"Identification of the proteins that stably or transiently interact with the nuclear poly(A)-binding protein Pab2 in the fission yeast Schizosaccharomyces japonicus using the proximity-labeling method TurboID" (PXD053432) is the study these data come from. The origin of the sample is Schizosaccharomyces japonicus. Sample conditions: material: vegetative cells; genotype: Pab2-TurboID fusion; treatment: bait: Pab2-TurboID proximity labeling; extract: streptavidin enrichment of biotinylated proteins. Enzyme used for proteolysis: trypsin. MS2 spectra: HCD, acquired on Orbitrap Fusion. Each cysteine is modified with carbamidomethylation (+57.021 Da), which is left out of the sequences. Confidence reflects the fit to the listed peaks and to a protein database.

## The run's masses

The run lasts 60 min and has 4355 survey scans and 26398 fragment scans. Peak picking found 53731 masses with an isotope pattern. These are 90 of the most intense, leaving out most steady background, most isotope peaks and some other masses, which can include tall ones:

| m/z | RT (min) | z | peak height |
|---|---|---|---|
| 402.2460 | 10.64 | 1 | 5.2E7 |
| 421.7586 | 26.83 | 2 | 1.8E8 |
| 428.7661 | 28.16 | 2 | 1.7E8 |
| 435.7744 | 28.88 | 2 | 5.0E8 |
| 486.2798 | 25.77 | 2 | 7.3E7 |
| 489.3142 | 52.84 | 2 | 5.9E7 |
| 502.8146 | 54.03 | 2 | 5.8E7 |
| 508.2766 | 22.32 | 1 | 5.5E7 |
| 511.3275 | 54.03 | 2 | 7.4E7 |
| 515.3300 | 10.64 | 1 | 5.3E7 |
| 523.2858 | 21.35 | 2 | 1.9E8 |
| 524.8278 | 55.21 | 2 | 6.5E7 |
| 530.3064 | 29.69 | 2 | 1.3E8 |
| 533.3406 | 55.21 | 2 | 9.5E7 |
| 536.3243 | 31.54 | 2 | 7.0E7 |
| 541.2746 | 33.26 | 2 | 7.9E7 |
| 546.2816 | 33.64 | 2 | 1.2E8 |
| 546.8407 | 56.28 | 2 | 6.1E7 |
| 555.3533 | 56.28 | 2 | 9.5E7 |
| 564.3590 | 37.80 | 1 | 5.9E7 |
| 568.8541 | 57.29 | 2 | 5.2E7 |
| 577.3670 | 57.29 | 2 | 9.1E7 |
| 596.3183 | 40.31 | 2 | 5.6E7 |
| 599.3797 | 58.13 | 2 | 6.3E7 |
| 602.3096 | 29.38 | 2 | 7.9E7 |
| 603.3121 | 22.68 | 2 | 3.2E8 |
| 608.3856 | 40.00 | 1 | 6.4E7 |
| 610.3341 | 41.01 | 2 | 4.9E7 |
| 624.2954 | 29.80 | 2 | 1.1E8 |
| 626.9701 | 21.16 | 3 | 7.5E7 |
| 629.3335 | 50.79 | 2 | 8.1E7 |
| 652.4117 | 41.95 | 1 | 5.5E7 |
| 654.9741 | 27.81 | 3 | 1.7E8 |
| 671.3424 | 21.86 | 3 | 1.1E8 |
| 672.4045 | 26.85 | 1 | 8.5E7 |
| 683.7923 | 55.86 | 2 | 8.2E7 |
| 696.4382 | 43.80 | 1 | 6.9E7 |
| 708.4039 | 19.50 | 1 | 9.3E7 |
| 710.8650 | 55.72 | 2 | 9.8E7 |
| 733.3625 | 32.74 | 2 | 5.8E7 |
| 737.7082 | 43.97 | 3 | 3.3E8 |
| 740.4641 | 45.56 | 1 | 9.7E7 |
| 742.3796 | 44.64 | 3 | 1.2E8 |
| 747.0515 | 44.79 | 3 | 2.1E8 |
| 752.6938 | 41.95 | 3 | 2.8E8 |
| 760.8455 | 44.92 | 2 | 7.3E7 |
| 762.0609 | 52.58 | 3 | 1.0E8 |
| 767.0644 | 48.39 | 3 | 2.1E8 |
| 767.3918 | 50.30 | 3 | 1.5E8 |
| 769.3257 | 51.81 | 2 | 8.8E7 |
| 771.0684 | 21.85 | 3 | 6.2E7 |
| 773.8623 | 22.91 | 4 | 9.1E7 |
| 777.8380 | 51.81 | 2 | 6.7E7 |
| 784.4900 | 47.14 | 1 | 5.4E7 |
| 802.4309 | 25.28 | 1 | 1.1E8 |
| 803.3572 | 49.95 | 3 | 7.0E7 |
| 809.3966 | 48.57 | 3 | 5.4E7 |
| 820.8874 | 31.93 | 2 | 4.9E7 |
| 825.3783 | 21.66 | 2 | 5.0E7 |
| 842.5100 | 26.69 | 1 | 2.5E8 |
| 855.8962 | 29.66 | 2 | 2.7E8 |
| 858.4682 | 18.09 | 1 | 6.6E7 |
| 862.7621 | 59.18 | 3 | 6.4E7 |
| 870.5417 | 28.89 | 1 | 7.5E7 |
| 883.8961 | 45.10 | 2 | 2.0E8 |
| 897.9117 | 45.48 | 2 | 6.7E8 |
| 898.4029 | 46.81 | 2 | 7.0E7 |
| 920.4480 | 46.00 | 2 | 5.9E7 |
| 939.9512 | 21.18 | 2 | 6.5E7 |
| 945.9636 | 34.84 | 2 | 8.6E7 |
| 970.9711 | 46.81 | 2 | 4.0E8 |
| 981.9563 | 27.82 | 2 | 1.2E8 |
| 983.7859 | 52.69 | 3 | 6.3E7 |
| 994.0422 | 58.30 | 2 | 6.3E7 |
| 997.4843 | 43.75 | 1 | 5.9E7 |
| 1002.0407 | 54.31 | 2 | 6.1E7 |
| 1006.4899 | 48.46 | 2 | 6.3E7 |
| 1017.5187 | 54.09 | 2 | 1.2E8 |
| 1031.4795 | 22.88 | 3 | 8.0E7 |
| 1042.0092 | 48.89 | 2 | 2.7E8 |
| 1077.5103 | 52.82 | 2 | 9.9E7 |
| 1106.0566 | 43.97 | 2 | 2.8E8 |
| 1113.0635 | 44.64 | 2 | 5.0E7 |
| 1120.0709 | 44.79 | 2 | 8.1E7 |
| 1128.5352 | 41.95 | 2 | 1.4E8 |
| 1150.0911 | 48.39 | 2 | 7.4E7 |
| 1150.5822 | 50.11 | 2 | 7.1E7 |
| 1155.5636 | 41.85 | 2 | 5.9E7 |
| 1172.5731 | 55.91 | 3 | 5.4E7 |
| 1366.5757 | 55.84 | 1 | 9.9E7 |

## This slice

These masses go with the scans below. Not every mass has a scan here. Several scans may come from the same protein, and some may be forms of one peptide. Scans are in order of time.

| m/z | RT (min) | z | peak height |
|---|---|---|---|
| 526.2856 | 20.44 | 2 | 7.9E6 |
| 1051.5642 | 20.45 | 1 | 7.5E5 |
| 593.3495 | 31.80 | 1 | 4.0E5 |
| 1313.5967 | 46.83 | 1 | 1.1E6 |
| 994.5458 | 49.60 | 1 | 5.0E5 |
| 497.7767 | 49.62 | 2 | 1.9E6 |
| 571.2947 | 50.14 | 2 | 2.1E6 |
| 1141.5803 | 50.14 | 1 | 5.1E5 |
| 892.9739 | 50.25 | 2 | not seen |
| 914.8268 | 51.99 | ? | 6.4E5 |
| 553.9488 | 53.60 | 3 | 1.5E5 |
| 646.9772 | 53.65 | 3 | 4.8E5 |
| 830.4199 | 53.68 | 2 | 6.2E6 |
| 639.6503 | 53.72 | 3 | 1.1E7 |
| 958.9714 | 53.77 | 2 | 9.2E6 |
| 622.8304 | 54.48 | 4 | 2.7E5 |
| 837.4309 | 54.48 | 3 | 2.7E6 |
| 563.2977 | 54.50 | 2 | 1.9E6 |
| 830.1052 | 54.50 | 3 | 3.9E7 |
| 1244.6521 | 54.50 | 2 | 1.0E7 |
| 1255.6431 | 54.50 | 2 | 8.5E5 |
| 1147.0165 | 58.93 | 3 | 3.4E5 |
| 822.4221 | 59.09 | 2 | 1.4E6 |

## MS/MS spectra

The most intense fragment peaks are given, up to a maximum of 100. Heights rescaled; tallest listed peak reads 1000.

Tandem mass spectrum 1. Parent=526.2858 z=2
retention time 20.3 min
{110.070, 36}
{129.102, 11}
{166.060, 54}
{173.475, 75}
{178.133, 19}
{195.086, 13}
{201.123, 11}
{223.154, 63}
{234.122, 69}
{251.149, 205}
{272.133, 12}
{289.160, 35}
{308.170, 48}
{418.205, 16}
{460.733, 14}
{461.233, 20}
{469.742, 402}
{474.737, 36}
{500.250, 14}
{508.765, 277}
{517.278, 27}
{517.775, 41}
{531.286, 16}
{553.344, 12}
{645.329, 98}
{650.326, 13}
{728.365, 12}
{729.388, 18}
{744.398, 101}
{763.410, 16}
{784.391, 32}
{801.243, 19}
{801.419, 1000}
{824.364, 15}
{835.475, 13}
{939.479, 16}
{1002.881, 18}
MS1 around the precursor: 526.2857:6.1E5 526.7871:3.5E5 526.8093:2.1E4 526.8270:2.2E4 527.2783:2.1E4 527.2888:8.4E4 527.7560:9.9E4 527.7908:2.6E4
Annotated peaks: 289.16 = y(2) +NR; 418.21 = y(3) +E; 531.29 = y(4) +L; 645.33 = y(5) +N; 744.40 = y(6) +V; 801.42 = y(7) +G; 469.74 = y(8)++ +H; 251.15 = b(2) +LH; 308.17 = b(3) +G; 763.41 = b(7); 272.13 = y(2)-NH3; 784.39 = y(7)-NH3; 460.73 = y(8)-H2O++; 461.23 = y(8)-NH3++; 223.15 = a(2); 517.28 = prec-H2O++; 517.78 = prec-NH3++; 195.09 = internal HG; 110.07 = imm(H)
Proposed peptide: LHGVNLENR
P(correct): 99%
Also possible: none found
Protein: Proteasome interacting protein (txc1, B6K5L4)

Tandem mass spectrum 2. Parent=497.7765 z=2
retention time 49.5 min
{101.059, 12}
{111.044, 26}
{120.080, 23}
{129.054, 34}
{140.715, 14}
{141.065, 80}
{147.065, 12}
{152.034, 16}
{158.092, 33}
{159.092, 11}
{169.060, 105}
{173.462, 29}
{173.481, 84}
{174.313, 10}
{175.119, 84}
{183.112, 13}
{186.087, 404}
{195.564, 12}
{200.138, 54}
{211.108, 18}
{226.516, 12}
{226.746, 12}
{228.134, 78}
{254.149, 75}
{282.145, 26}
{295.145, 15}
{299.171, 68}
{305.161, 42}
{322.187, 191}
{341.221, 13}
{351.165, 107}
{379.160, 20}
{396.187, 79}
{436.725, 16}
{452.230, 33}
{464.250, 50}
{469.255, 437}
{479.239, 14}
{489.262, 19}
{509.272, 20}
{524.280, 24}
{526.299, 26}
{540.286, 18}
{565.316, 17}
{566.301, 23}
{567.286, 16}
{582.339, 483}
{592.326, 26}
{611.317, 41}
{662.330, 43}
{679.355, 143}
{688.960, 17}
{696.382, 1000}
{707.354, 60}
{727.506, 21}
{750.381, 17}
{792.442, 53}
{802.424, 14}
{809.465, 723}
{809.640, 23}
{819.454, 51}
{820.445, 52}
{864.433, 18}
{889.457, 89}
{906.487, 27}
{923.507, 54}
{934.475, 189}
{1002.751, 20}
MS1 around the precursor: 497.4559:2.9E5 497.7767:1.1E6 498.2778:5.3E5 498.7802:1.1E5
Annotated peaks: 175.12 = y(1) +R; 322.19 = y(2) +F; 469.26 = y(3) +F; 582.34 = y(4) +L; 696.38 = y(5) +N; 809.47 = y(6) +L; 923.51 = y(7) +N; 186.09 = b(2) +AN; 299.17 = b(3) +L; 526.30 = b(5) +NL; 305.16 = y(2)-NH3; 452.23 = y(3)-NH3; 565.32 = y(4)-NH3; 679.36 = y(5)-NH3; 792.44 = y(6)-NH3; 906.49 = y(7)-NH3; 169.06 = b(2)-NH3; 282.15 = b(3)-NH3; 396.19 = b(4)-NH3; 509.27 = b(5)-NH3; 802.42 = b(7)-H2O; 158.09 = a(2); 489.26 = prec-NH3++; 200.14 = internal NL-CO; 228.13 = internal NL; 295.15 = internal FF; 341.22 = internal LNL; 120.08 = imm(F)
Proposed peptide: ANLNLFFR
P(correct): 99%
Also possible: none found
Protein: Proteasome interacting protein (txc1, B6K5L4)

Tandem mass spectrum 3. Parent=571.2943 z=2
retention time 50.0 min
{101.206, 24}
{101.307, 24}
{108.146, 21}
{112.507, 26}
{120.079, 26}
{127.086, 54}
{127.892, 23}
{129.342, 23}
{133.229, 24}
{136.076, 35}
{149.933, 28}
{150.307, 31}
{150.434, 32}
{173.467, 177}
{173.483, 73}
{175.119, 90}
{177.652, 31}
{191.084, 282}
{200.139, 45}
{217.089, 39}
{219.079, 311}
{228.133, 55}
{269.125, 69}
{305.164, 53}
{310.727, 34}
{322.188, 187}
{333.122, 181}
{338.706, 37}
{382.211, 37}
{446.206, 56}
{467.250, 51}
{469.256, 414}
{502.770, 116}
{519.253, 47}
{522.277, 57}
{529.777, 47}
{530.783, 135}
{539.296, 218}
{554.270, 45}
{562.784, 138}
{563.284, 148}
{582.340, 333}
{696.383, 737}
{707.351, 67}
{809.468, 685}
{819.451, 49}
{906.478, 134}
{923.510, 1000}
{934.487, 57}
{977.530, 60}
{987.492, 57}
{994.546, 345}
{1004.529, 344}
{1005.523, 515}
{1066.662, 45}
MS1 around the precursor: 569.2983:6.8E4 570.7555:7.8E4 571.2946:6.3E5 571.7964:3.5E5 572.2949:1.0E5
Against scan 2, this peptide measures about 147.04 Da heavier. Shared peaks include scan 2's y(1), y(2), y(3), y(4), y(5), y(6) and y(7). Moved by the same mass: scan 2's b(2) to 333.12 (b(3) here), b(3) to 446.21 (b(4) here).
Annotated peaks: 175.12 = y(1) +R; 322.19 = y(2) +F; 469.26 = y(3) +F; 582.34 = y(4) +L; 696.38 = y(5) +N; 809.47 = y(6) +L; 923.51 = y(7) +N; 994.55 = y(8) +A; 219.08 = b(2) +M[Oxidation]A; 333.12 = b(3) +N; 446.21 = b(4) +L; 305.16 = y(2)-NH3; 906.48 = y(7)-NH3; 977.53 = y(8)-NH3; 269.13 = b(3)-CH4SO; 382.21 = b(4)-CH4SO; 191.08 = a(2); 539.30 = prec-CH4SO++; 562.78 = prec-NH3++; 200.14 = internal NL-CO; 228.13 = internal NL; 120.08 = imm(F); 563.28 = prec-NH3++ iso1
Proposed peptide: M[Oxidation]ANLNLFFR
P(correct): 99%
Also possible: none found
Protein: Proteasome interacting protein (txc1, B6K5L4)

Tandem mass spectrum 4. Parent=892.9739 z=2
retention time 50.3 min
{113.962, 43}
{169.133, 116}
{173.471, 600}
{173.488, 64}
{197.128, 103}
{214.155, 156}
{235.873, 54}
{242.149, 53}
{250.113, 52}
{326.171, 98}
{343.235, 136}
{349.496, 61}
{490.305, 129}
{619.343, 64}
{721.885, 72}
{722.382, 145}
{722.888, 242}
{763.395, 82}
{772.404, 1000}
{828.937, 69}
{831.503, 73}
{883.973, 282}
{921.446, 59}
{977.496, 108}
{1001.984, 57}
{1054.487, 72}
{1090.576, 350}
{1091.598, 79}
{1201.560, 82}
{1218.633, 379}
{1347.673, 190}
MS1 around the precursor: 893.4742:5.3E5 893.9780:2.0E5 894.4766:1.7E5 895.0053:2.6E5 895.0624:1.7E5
Annotated peaks: 343.24 = y(3) +PVK; 490.31 = y(4) +F; 619.34 = y(5) +E; 831.50 = y(7) +VL; 1090.58 = y(10) +GSD; 1218.63 = y(12) +GA; 1347.67 = y(13) +E; 772.40 = y(15)++ +PV; 828.94 = y(16)++ +L; 242.15 = b(2) +QL; 763.40 = y(15)-H2O++; 214.16 = a(2); 883.97 = prec-H2O++; 169.13 = internal PV-CO; 197.13 = internal PV; 326.17 = internal PVE
Proposed peptide: QLPVEGAGSDVLEFPVK
P(correct): 99%
Also possible: none found
Protein: Proteasome interacting protein (txc1, B6K5L4)

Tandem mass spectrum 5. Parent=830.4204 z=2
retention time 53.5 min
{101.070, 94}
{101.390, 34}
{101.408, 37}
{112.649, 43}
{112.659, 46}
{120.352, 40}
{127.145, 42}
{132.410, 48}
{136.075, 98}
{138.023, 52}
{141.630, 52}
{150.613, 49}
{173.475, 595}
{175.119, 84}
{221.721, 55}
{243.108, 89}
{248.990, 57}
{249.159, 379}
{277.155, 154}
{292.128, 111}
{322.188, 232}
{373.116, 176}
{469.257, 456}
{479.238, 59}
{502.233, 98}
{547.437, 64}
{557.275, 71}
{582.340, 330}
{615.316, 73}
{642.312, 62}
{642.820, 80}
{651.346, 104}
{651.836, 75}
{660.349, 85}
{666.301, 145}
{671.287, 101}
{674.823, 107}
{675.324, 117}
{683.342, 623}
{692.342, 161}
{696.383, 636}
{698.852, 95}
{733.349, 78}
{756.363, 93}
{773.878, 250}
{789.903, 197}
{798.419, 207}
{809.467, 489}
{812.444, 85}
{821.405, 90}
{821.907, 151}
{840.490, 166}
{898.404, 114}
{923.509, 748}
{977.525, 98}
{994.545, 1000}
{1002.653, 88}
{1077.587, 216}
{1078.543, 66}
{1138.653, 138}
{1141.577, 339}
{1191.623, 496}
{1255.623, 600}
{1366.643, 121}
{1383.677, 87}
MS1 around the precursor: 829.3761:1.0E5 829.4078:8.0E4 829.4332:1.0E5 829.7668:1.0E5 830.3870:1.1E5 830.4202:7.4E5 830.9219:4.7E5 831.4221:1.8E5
Compared with scan 3, the neutral mass is about 518.25 Da heavier. Shared peaks include scan 3's y(1), y(2), y(3), y(4), y(5), y(6), y(7) and y(8).
Annotated peaks: 175.12 = y(1) +R; 322.19 = y(2) +F; 469.26 = y(3) +F; 582.34 = y(4) +L; 696.38 = y(5) +N; 809.47 = y(6) +L; 923.51 = y(7) +N; 994.55 = y(8) +A; 1141.58 = y(9) +M[Oxidation]; 1255.62 = y(10) +N; 1383.68 = y(11) +Q; 692.34 = y(11)++; 773.88 = y(12)++ +Y; 277.16 = b(2) +LY; 977.53 = y(8)-NH3; 1077.59 = y(9)-CH4SO; 1191.62 = y(10)-CH4SO; 660.35 = y(11)-CH4SO++; 502.23 = b(4)-NH3; 249.16 = a(2); 798.42 = prec-CH4SO++; 821.91 = prec-NH3++; 243.11 = internal QN; 292.13 = internal YQ; 101.07 = imm(Q); 136.08 = imm(Y)
Proposed peptide: LYQNM[Oxidation]ANLNLFFR
P(correct): 99%
Also possible: none found
Protein: Proteasome interacting protein (txc1, B6K5L4)

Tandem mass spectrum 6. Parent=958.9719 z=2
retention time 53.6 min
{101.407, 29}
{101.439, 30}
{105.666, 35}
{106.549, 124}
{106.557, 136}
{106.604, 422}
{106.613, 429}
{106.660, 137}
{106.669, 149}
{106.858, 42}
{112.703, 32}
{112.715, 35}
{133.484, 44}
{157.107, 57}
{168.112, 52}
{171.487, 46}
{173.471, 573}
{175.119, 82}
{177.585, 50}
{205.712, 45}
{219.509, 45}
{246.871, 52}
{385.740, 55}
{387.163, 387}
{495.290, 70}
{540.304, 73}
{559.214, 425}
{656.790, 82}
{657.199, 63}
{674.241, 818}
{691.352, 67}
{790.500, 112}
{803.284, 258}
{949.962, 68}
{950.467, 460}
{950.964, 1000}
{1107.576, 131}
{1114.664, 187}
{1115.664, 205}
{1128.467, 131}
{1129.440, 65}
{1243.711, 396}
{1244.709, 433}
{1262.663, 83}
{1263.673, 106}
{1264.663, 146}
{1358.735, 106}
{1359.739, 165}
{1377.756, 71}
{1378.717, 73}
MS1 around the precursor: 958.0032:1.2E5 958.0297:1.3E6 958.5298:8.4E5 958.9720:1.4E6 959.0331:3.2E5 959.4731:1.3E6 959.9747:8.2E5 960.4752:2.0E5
Annotated peaks: 175.12 = y(1) +R; 1114.66 = y(10); 1243.71 = y(11) +E; 1358.74 = y(12) +D; 387.16 = b(3) +RDD; 559.21 = b(5) +GD; 674.24 = b(6) +D; 803.28 = b(7) +E; 656.79 = b(12)++; 157.11 = y(1)-H2O; 949.96 = prec-H2O++; 950.47 = prec-NH3++; 950.96 = prec-NH3++ iso1; 1115.66 = y(10) iso1; 1244.71 = y(11) iso1; 1359.74 = y(12) iso1
Proposed peptide: RDDGDDEPVEIAFIGLR
P(correct): 90%
Also possible: none found
Protein: Proteasome interacting protein (txc1, B6K5L4)

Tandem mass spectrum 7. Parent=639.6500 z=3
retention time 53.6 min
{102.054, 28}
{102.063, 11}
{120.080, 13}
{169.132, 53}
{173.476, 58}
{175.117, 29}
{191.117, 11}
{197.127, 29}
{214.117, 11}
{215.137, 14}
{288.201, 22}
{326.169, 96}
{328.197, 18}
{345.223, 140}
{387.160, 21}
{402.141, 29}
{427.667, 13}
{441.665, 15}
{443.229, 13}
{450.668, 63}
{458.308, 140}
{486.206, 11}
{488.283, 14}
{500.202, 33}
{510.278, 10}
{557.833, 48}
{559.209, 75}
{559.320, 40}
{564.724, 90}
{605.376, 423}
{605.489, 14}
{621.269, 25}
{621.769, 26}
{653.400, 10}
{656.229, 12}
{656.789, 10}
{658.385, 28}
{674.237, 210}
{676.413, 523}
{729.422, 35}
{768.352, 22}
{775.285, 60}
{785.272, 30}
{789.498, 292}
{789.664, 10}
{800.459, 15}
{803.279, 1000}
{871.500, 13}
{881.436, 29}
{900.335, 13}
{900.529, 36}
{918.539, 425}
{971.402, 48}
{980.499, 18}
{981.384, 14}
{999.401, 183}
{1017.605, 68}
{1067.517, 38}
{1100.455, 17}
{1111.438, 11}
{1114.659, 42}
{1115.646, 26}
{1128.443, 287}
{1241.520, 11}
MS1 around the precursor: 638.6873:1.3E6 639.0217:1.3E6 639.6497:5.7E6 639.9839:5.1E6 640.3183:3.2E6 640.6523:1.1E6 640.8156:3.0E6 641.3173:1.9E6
The same neutral mass as scan 6, in a different charge state and at about the same time. Shared peaks include scan 6's b(3), b(5), b(6), b(7), b(12)++, y(1) and y(10).
Annotated peaks: 175.12 = y(1) +R; 288.20 = y(2) +L; 345.22 = y(3) +G; 458.31 = y(4) +I; 605.38 = y(5) +F; 676.41 = y(6) +A; 789.50 = y(7) +I; 918.54 = y(8) +E; 1017.61 = y(9) +V; 1114.66 = y(10) +P; 557.83 = y(10)++; 387.16 = b(3) +RDD; 559.21 = b(5) +GD; 674.24 = b(6) +D; 803.28 = b(7) +E; 402.14 = b(7)++; 900.34 = b(8) +P; 450.67 = b(8)++; 999.40 = b(9) +V; 500.20 = b(9)++; 1128.44 = b(10) +E; 564.72 = b(10)++; 1241.52 = b(11) +I; 621.27 = b(11)++; 656.79 = b(12)++ +A; 328.20 = y(3)-NH3; 900.53 = y(8)-H2O; 656.23 = b(6)-H2O; 785.27 = b(7)-H2O; 441.67 = b(8)-H2O++; 981.38 = b(9)-H2O; 775.29 = a(7); 971.40 = a(9); 169.13 = internal PV-CO; 197.13 = internal PV; 326.17 = internal EPV; 102.05 = imm(E); 120.08 = imm(F); 621.77 = b(11)++ iso1
Proposed peptide: RDDGDDEPVEIAFIGLR
P(correct): 99%
Also possible: none found
Protein: Proteasome interacting protein (txc1, B6K5L4)
Probable co-eluting peptide: LGANAILGVSM[Oxidation]AAAVAAAAQK [z=3] - 488.28 = y(5); 559.32 = y(6); 653.40 = b(7); 658.39 = y(7); 729.42 = y(8); 800.46 = y(9); 871.50 = y(10)

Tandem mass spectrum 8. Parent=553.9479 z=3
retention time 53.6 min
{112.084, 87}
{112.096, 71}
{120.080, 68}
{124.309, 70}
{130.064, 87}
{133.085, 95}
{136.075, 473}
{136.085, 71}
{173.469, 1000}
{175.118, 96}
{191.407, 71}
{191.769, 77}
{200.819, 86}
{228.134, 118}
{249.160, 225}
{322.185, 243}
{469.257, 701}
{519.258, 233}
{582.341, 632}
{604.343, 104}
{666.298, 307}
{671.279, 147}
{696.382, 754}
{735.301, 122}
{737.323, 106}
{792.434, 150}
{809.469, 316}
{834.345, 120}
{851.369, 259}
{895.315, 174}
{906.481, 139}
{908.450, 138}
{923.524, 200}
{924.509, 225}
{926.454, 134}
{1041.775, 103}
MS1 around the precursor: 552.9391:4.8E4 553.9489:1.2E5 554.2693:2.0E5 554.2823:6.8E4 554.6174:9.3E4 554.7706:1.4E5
Same neutral mass as scan 5, in a different charge state and at about the same time. The peaks in common include that scan's y(1), y(2), y(3), y(4), y(5), y(6) and y(7).
Annotated peaks: 175.12 = y(1) +R; 322.19 = y(2) +F; 469.26 = y(3) +F; 582.34 = y(4) +L; 696.38 = y(5) +N; 809.47 = y(6) +L; 923.52 = y(7) +N; 519.26 = b(4); 666.30 = b(5) +M[Oxidation]; 737.32 = b(6) +A; 851.37 = b(7) +N; 792.43 = y(6)-NH3; 906.48 = y(7)-NH3; 834.35 = b(7)-NH3; 249.16 = a(2); 228.13 = internal NL; 120.08 = imm(F); 136.08 = imm(Y)
Proposed peptide: LYQNM[Oxidation]ANLNLFFR
P(correct): 99%
Also possible: none found
Protein: Proteasome interacting protein (txc1, B6K5L4)

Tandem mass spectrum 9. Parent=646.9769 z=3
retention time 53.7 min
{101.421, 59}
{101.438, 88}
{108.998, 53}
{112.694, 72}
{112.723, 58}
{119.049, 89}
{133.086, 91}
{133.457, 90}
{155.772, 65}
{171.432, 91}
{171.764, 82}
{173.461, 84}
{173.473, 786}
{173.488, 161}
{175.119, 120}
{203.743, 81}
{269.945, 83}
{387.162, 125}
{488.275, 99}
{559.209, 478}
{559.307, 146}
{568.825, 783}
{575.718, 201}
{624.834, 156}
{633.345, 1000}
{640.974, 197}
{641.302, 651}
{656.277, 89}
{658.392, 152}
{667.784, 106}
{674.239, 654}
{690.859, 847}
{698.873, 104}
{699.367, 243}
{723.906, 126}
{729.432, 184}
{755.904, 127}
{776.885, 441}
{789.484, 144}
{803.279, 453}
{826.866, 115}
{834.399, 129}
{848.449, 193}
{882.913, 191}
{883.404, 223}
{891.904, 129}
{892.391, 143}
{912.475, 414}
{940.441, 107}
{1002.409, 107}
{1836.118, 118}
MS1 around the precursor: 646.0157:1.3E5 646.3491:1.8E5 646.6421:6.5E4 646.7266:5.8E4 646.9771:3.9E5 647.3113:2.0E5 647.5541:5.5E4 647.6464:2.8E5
Compared with scan 6, this peptide measures about 21.98 Da heavier. Recurring here: scan 6's b(3), b(5), b(6), b(7) and y(1). Shifted by that mass, divided by the ion's charge: scan 6's b(12)++ to 667.78.
Annotated peaks: 175.12 = y(1) +R; 568.83 = y(10)++; 633.35 = y(11)++ +E; 690.86 = y(12)++ +D; 776.89 = y(14)++ +GD; 834.40 = y(15)++ +D; 891.90 = y(16)++ +D; 387.16 = b(3) +RDD; 559.21 = b(5) +GD; 674.24 = b(6) +D; 803.28 = b(7) +E; 575.72 = b(10)++ +PVE[Cation:Na]; 667.78 = b(12)++ +IA; 882.91 = b(16)++; 624.83 = y(11)-NH3++; 883.40 = y(16)-NH3++; 640.97 = prec-H2O+++; 641.30 = prec-NH3+++
Proposed peptide: RDDGDDEPVEIAFIGLR plus a sodium ion in place of a proton (+21.982 Da), site not determined
P(correct): 90%
Also possible: none found
Protein: Proteasome interacting protein (txc1, B6K5L4)

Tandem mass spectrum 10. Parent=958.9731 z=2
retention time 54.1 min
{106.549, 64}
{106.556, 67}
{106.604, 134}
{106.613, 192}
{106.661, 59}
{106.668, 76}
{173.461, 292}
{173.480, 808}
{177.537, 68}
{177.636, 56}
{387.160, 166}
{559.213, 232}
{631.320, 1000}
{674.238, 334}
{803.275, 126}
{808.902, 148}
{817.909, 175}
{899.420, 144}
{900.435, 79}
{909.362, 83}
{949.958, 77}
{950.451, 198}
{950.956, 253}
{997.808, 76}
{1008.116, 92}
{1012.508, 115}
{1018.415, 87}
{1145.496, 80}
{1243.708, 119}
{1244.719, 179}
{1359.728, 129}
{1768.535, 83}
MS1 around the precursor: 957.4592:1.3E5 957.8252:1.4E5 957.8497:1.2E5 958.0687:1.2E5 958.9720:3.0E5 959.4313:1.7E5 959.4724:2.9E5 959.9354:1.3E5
Same precursor as scan 6. Recurring here: that scan's b(3), b(5), b(6), b(7) and y(11).
Annotated peaks: 1243.71 = y(11); 387.16 = b(3) +RDD; 559.21 = b(5) +GD; 674.24 = b(6) +D; 803.28 = b(7) +E; 949.96 = prec-H2O++; 950.45 = prec-NH3++; 950.96 = prec-NH3++ iso1; 1244.72 = y(11) iso1
Proposed peptide: RDDGDDEPVEIAFIGLR
P(correct): 90%
Also possible: none found
Protein: Proteasome interacting protein (txc1, B6K5L4)

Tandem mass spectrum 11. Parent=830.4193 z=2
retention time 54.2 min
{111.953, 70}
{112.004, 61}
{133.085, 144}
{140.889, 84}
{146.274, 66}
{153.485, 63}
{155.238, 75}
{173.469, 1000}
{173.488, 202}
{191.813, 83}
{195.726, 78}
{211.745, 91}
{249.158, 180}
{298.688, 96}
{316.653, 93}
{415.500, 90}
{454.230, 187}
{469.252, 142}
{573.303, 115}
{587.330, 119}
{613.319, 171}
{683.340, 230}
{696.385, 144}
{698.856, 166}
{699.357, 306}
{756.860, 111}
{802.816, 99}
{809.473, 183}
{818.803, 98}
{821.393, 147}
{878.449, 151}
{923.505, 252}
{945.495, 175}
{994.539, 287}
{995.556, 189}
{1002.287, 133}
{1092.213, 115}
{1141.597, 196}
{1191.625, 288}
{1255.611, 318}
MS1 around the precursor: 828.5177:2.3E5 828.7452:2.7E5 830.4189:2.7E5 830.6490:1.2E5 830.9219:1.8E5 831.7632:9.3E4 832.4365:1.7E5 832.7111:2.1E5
The same neutral mass as scan 8, in a different charge state. Recurring here: scan 8's y(3), y(5), y(6) and y(7).
Annotated peaks: 469.25 = y(3) +FFR; 696.39 = y(5) +NL; 809.47 = y(6) +L; 923.51 = y(7) +N; 994.54 = y(8) +A; 1141.60 = y(9) +M[Oxidation]; 1255.61 = y(10) +N; 1191.63 = y(10)-CH4SO; 249.16 = a(2)
Proposed peptide: LYQNM[Oxidation]ANLNLFFR
P(correct): 99%
Also possible: none found
Protein: Proteasome interacting protein (txc1, B6K5L4)

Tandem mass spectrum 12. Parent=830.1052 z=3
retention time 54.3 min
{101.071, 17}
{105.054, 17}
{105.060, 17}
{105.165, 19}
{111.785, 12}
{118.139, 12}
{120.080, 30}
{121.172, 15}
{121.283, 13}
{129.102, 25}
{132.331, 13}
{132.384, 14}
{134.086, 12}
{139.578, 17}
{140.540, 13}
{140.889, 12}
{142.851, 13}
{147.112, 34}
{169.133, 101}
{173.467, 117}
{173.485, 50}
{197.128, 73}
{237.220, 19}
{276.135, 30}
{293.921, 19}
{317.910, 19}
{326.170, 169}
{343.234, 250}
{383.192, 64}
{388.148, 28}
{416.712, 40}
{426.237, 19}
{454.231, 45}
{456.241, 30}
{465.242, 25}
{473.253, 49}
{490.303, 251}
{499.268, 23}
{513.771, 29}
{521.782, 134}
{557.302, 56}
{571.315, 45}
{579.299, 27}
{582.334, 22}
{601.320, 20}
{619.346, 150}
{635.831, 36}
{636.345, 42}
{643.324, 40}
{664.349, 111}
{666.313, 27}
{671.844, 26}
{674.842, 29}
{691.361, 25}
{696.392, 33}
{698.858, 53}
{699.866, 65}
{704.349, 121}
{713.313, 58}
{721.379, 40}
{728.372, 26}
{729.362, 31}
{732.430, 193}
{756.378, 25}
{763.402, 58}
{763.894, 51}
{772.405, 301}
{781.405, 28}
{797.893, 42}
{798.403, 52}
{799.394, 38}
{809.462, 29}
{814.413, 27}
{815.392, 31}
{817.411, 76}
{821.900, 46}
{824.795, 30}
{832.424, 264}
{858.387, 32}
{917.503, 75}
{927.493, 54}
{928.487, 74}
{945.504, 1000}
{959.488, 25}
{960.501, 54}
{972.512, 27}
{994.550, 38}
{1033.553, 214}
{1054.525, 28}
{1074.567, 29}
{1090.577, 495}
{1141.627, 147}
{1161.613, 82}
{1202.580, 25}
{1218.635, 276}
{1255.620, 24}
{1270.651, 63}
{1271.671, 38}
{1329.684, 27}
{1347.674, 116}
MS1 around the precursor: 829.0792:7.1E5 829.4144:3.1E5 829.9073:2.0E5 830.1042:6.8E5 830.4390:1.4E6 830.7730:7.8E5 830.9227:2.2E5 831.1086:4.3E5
Relative to scan 4, the neutral mass is about 703.36 Da heavier. Recurring here: that scan's y(3), y(4), y(5), y(10), y(12), y(13) and y(15)++. Shifted by that mass: that scan's b(2) to 945.50 (b(8) here).
Annotated peaks: 147.11 = y(1) +K; 343.23 = y(3) +PV; 490.30 = y(4) +F; 619.35 = y(5) +E; 732.43 = y(6) +L; 1033.55 = y(9) +SDV; 1090.58 = y(10) +G; 1161.61 = y(11) +A; 1218.64 = y(12) +G; 1347.67 = y(13) +E; 772.41 = y(15)++ +PV; 456.24 = b(4); 832.42 = b(7) +TFQ; 416.71 = b(7)++; 945.50 = b(8) +L; 473.25 = b(8)++; 521.78 = b(9)++ +P; 1141.63 = b(10) +V; 571.32 = b(10)++; 1270.65 = b(11) +E; 635.83 = b(11)++; 664.35 = b(12)++ +G; 699.87 = b(13)++ +A; 728.37 = b(14)++ +G; 129.10 = y(1)-H2O; 1329.68 = y(13)-H2O; 763.40 = y(15)-H2O++; 763.89 = y(15)-NH3++; 814.41 = b(7)-H2O; 815.39 = b(7)-NH3; 927.49 = b(8)-H2O; 928.49 = b(8)-NH3; 691.36 = b(13)-NH3++; 917.50 = a(8); 169.13 = internal PV-CO; 197.13 = internal PV; 276.14 = internal FQ; 326.17 = internal PVE; 383.19 = internal PVEG; 454.23 = internal PVEGA; 101.07 = imm(Q); 120.08 = imm(F)
Proposed peptide: KPTETFQLPVEGAGSDVLEFPVK
P(correct): 99%
Also possible: none found
Protein: Proteasome interacting protein (txc1, B6K5L4)

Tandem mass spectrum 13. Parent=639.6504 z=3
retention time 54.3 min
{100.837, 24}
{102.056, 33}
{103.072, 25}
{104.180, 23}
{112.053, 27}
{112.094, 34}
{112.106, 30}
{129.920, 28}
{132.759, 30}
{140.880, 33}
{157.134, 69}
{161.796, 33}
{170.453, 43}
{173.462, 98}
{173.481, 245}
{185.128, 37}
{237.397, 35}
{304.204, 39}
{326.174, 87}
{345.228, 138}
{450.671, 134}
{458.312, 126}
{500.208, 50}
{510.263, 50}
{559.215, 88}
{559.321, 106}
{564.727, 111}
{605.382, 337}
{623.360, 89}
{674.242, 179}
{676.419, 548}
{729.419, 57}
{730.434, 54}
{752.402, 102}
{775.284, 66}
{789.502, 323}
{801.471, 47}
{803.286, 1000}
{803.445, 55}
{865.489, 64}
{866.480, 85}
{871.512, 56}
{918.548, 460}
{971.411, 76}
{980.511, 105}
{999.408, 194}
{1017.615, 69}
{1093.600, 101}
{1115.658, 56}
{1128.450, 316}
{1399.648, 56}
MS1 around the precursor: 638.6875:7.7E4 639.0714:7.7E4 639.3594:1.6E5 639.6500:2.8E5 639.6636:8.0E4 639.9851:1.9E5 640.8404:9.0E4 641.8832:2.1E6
The same neutral mass as scan 6, at another charge. Shared peaks include that scan's b(5), b(6) and b(7).
Annotated peaks: 345.23 = y(3) +GLR; 458.31 = y(4) +I; 605.38 = y(5) +F; 676.42 = y(6) +A; 789.50 = y(7) +I; 918.55 = y(8) +E; 1017.62 = y(9) +V; 559.22 = b(5); 674.24 = b(6) +D; 803.29 = b(7) +E; 450.67 = b(8)++ +P; 999.41 = b(9) +V; 500.21 = b(9)++; 1128.45 = b(10) +E; 564.73 = b(10)++; 971.41 = a(9); 157.13 = internal IA-CO; 185.13 = internal IA; 326.17 = internal EPV; 102.06 = imm(E)
Proposed peptide: RDDGDDEPVEIAFIGLR
P(correct): 99%
Also possible: none found
Protein: Proteasome interacting protein (txc1, B6K5L4)

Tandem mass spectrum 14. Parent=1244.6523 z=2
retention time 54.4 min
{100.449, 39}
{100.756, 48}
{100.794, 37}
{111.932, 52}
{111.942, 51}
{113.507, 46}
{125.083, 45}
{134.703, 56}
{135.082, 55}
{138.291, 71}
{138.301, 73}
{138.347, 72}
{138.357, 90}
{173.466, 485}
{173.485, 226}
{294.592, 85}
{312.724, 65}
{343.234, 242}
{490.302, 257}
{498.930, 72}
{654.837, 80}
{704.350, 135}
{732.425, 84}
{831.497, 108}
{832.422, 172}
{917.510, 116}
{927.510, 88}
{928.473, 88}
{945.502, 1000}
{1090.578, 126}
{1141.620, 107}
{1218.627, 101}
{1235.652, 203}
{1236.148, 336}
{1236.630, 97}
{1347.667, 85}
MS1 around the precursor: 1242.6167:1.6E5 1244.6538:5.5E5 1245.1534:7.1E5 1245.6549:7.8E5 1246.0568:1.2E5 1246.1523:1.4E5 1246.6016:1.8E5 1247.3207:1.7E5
Same neutral mass as scan 12, at another charge and at about the same time. Shared peaks include that scan's b(8), b(10), y(3), y(4), y(6), y(10), y(12) and y(13).
Annotated peaks: 343.23 = y(3) +PVK; 490.30 = y(4) +F; 732.43 = y(6) +LE; 831.50 = y(7) +V; 1090.58 = y(10) +GSD; 1218.63 = y(12) +GA; 1347.67 = y(13) +E; 704.35 = b(6); 832.42 = b(7) +Q; 945.50 = b(8) +L; 1141.62 = b(10) +PV; 928.47 = b(8)-NH3; 917.51 = a(8); 1235.65 = prec-H2O++; 1236.15 = prec-NH3++
Proposed peptide: KPTETFQLPVEGAGSDVLEFPVK
P(correct): 90%
Also possible: none found
Protein: Proteasome interacting protein (txc1, B6K5L4)

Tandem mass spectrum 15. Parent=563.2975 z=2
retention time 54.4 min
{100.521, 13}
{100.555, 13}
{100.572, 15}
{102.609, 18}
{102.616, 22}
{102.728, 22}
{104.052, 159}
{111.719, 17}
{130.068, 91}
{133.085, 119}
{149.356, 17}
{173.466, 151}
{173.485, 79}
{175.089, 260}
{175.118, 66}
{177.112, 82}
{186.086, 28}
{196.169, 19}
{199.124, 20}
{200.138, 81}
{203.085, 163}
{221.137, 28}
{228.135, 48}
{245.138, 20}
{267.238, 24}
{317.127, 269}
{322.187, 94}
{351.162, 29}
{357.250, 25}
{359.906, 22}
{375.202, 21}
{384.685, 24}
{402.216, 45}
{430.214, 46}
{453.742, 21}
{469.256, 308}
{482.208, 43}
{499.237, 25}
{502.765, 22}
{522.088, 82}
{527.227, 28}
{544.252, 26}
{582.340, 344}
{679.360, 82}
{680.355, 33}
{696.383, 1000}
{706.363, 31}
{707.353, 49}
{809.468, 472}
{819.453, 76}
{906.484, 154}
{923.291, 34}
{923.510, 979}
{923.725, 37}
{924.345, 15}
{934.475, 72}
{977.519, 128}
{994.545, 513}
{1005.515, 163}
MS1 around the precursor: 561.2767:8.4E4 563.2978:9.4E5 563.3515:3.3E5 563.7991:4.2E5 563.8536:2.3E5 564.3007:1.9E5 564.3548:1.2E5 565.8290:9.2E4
Against scan 3, this peptide measures about 15.99 Da lighter. Recurring here: that scan's y(1), y(2), y(3), y(4), y(5), y(6), y(7) and y(8). Moved by the same mass: scan 3's b(2) to 203.09, b(3) to 317.13, b(4) to 430.21.
Annotated peaks: 175.12 = y(1) +R; 322.19 = y(2) +F; 469.26 = y(3) +F; 582.34 = y(4) +L; 696.38 = y(5) +N; 809.47 = y(6) +L; 923.51 = y(7) +N; 994.55 = y(8) +A; 203.09 = b(2) +MA; 317.13 = b(3) +N; 430.21 = b(4) +L; 544.25 = b(5) +N; 679.36 = y(5)-NH3; 906.48 = y(7)-NH3; 453.74 = y(7)-NH3++; 977.52 = y(8)-NH3; 527.23 = b(5)-NH3; 175.09 = a(2); 402.22 = a(4); 186.09 = internal AN; 200.14 = internal NL-CO; 228.14 = internal NL; 375.20 = internal NLF; 104.05 = imm(M)
Proposed peptide: MANLNLFFR
P(correct): 99%
Also possible: none found
Protein: Proteasome interacting protein (txc1, B6K5L4)

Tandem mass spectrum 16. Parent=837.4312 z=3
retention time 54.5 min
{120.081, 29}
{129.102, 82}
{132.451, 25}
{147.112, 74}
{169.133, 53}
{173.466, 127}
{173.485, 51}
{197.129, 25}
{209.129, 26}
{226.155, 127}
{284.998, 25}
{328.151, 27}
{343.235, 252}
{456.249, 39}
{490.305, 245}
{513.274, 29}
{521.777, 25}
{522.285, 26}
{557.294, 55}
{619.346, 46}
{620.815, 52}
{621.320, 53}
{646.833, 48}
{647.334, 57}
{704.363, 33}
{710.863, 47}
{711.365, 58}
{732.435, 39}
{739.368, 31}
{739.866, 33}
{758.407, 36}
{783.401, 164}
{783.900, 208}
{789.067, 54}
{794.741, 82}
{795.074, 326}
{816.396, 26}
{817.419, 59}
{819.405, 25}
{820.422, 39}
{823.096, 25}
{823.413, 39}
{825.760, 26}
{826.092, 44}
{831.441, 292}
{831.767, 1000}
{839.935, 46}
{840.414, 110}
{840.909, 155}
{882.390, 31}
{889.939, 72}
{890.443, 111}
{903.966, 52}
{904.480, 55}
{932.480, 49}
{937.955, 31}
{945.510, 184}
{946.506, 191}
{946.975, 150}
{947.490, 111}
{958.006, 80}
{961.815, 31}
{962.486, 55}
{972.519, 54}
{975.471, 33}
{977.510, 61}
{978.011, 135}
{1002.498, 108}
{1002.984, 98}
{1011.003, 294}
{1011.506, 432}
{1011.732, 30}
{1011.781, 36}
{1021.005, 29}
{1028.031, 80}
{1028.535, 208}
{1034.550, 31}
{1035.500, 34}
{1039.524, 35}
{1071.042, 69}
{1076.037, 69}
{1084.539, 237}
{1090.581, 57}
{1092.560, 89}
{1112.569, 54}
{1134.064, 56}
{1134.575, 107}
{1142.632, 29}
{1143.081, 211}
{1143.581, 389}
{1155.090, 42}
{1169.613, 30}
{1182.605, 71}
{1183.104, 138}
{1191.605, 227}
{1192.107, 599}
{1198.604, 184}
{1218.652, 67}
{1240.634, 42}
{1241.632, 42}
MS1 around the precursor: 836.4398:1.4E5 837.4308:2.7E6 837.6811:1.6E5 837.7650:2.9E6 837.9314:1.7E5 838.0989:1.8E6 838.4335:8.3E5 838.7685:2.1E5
Against scan 12, the neutral mass is about 21.98 Da heavier. Recurring here: scan 12's b(9)++, y(1), y(3), y(4), y(5), y(6), y(10) and y(12). Shifted by that mass, divided by the ion's charge: that scan's b(11)++ to 646.83, b(13)++ to 710.86, b(14)++ to 739.37, y(15)++ to 783.40.
Annotated peaks: 147.11 = y(1) +K; 343.24 = y(3) +PV; 490.31 = y(4) +F; 619.35 = y(5) +E; 732.44 = y(6) +L; 1090.58 = y(10); 1218.65 = y(12) +GA; 783.40 = y(15)++ +PVE[Cation:Na]; 839.94 = y(16)++ +L; 903.97 = y(17)++ +Q; 977.51 = y(18)++ +F; 1028.03 = y(19)++ +T; 1092.56 = y(20)++ +E; 1143.08 = y(21)++ +T; 1191.61 = y(22)++ +P; 794.74 = y(22)+++; 226.16 = b(2) +KP; 456.25 = b(4) +TE; 557.29 = b(5) +T; 704.36 = b(6) +F; 945.51 = b(8) +QL; 521.78 = b(9)++ +P; 646.83 = b(11)++ +VE[Cation:Na]; 710.86 = b(13)++ +GA; 739.37 = b(14)++ +G; 840.41 = b(16)++ +SD; 889.94 = b(17)++ +V; 1011.00 = b(19)++ +LE; 1084.54 = b(20)++ +F; 1182.61 = b(22)++ +PV; 129.10 = y(1)-H2O; 1134.06 = y(21)-H2O++; 1134.58 = y(21)-NH3++; 1183.10 = y(22)-NH3++; 209.13 = b(2)-NH3; 513.27 = b(9)-NH3++; 937.96 = b(18)-NH3++; 1002.50 = b(19)-NH3++; 1076.04 = b(20)-NH3++; 831.44 = prec-H2O+++; 831.77 = prec-NH3+++; 169.13 = internal PV-CO; 197.13 = internal PV; 328.15 = internal PTE; 120.08 = imm(F); 647.33 = b(11)++ iso1; 711.37 = b(13)++ iso1; 739.87 = b(14)++ iso1; 783.90 = y(15)++ iso1; 840.91 = b(16)++ iso1; 890.44 = b(17)++ iso1; 946.51 = b(8) iso1; 978.01 = y(18)++ iso1; 1011.51 = b(19)++ iso1; 1143.58 = y(21)++ iso1; 1192.11 = y(22)++ iso1
Proposed peptide: KPTETFQLPVEGAGSDVLEFPVK with a sodium ion in place of a proton (+21.982 Da); the site is not settled
P(correct): 90%
Also possible: none found
Protein: Proteasome interacting protein (txc1, B6K5L4)

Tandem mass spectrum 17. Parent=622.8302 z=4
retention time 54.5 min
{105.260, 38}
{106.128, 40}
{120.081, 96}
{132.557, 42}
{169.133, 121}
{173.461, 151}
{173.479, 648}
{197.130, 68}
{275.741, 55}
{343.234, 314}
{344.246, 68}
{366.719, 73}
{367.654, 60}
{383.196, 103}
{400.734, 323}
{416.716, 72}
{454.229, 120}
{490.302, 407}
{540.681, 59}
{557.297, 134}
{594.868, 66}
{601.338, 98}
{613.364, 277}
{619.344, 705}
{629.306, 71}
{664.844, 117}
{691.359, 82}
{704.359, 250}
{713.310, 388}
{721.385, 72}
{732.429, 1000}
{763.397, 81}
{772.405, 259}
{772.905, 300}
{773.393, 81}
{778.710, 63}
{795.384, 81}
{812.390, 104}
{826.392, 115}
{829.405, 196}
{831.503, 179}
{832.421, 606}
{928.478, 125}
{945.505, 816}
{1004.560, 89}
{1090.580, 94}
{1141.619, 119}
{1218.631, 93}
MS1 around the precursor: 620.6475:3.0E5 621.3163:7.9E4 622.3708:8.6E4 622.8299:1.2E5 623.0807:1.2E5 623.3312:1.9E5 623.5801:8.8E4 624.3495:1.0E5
The same neutral mass as scan 14, in a different charge state and at about the same time. The peaks in common include that scan's b(8), b(10), y(3), y(4), y(6), y(7), y(10) and y(12).
Annotated peaks: 343.23 = y(3) +PVK; 490.30 = y(4) +F; 619.34 = y(5) +E; 732.43 = y(6) +L; 366.72 = y(6)++; 831.50 = y(7) +V; 1090.58 = y(10) +GSD; 1218.63 = y(12) +GA; 772.41 = y(15)++ +PVE; 557.30 = b(5); 704.36 = b(6) +F; 832.42 = b(7) +Q; 416.72 = b(7)++; 945.51 = b(8) +L; 1141.62 = b(10) +PV; 829.41 = b(16)++; 601.34 = y(5)-H2O; 763.40 = y(15)-H2O++; 928.48 = b(8)-NH3; 691.36 = b(13)-NH3++; 169.13 = internal PV-CO; 197.13 = internal PV; 383.20 = internal PVEG; 454.23 = internal PVEGA; 120.08 = imm(F); 772.91 = y(15)++ iso1
Proposed peptide: KPTETFQLPVEGAGSDVLEFPVK
P(correct): 99%
Also possible: none found
Protein: Proteasome interacting protein (txc1, B6K5L4)

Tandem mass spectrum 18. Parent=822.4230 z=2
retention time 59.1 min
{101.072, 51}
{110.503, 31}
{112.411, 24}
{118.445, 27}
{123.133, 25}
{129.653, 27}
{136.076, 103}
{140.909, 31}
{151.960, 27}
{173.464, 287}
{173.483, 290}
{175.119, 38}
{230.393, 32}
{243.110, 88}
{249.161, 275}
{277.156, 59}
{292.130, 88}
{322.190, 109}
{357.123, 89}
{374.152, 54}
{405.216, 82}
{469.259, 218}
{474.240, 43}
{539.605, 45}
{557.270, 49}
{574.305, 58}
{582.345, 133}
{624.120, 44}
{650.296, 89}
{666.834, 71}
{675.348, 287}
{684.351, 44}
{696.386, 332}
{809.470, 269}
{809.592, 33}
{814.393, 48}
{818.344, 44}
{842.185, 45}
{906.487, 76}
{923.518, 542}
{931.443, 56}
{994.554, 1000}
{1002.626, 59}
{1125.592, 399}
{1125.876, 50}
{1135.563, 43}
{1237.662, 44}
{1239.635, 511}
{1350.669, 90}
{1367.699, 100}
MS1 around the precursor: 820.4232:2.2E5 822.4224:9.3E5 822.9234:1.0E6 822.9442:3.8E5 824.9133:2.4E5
Against scan 8, this peptide measures about 15.99 Da lighter. Recurring here: scan 8's y(1), y(2), y(3), y(4), y(5), y(6) and y(7). Moved by the same mass: that scan's b(5) to 650.30.
Annotated peaks: 175.12 = y(1) +R; 322.19 = y(2) +F; 469.26 = y(3) +F; 582.35 = y(4) +L; 696.39 = y(5) +N; 809.47 = y(6) +L; 923.52 = y(7) +N; 994.55 = y(8) +A; 1125.59 = y(9) +M; 1239.64 = y(10) +N; 1367.70 = y(11) +Q; 684.35 = y(11)++; 277.16 = b(2) +LY; 405.22 = b(3) +Q; 650.30 = b(5) +NM; 906.49 = y(7)-NH3; 1350.67 = y(11)-NH3; 818.34 = b(7)-NH3; 931.44 = b(8)-NH3; 249.16 = a(2); 243.11 = internal QN; 292.13 = internal YQ; 374.15 = internal QNM; 101.07 = imm(Q); 136.08 = imm(Y)
Proposed peptide: LYQNMANLNLFFR
P(correct): 99%
Also possible: none found
Protein: Proteasome interacting protein (txc1, B6K5L4)

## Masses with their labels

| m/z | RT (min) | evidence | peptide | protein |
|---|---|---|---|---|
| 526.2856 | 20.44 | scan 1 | LHGVNLENR | txc1 |
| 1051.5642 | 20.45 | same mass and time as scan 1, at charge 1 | LHGVNLENR | txc1 |
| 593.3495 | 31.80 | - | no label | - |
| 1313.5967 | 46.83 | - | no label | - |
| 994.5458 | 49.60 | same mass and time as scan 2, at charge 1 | ANLNLFFR | txc1 |
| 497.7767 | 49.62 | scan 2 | ANLNLFFR | txc1 |
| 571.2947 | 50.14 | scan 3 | M[Oxidation]ANLNLFFR | txc1 |
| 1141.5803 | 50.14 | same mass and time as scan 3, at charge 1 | M[Oxidation]ANLNLFFR | txc1 |
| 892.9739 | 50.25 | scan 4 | QLPVEGAGSDVLEFPVK | txc1 |
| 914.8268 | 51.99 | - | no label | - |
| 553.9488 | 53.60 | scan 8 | LYQNM[Oxidation]ANLNLFFR | txc1 |
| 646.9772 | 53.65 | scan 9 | RDDGDDEPVEIAFIGLR and a sodium ion in place of a proton (+21.982 Da), position not fixed by the fragments | txc1 |
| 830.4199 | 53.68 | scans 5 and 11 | LYQNM[Oxidation]ANLNLFFR | txc1 |
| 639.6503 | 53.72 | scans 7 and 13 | RDDGDDEPVEIAFIGLR | txc1 |
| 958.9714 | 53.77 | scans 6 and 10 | RDDGDDEPVEIAFIGLR | txc1 |
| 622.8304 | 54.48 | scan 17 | KPTETFQLPVEGAGSDVLEFPVK | txc1 |
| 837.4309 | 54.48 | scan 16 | KPTETFQLPVEGAGSDVLEFPVK, carrying a sodium ion in place of a proton (+21.982 Da) at an undetermined site | txc1 |
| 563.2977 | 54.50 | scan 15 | MANLNLFFR | txc1 |
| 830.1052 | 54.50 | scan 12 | KPTETFQLPVEGAGSDVLEFPVK | txc1 |
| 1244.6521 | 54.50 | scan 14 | KPTETFQLPVEGAGSDVLEFPVK | txc1 |
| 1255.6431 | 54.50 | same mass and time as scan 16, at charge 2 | KPTETFQLPVEGAGSDVLEFPVK with a sodium ion in place of a proton (+21.982 Da); the site is not settled | txc1 |
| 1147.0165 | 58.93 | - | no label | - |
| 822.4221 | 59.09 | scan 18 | LYQNMANLNLFFR | txc1 |

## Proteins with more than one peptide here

- Scans 1, 2, 3, 4, 5, 6, 7, 8, 9, 10, 11, 12, 13, 14, 15, 16, 17 and 18: 7 peptides of Proteasome interacting protein (txc1, B6K5L4). These scans cover residues 115-137, 140-169 and 195-203 of its 208 residues.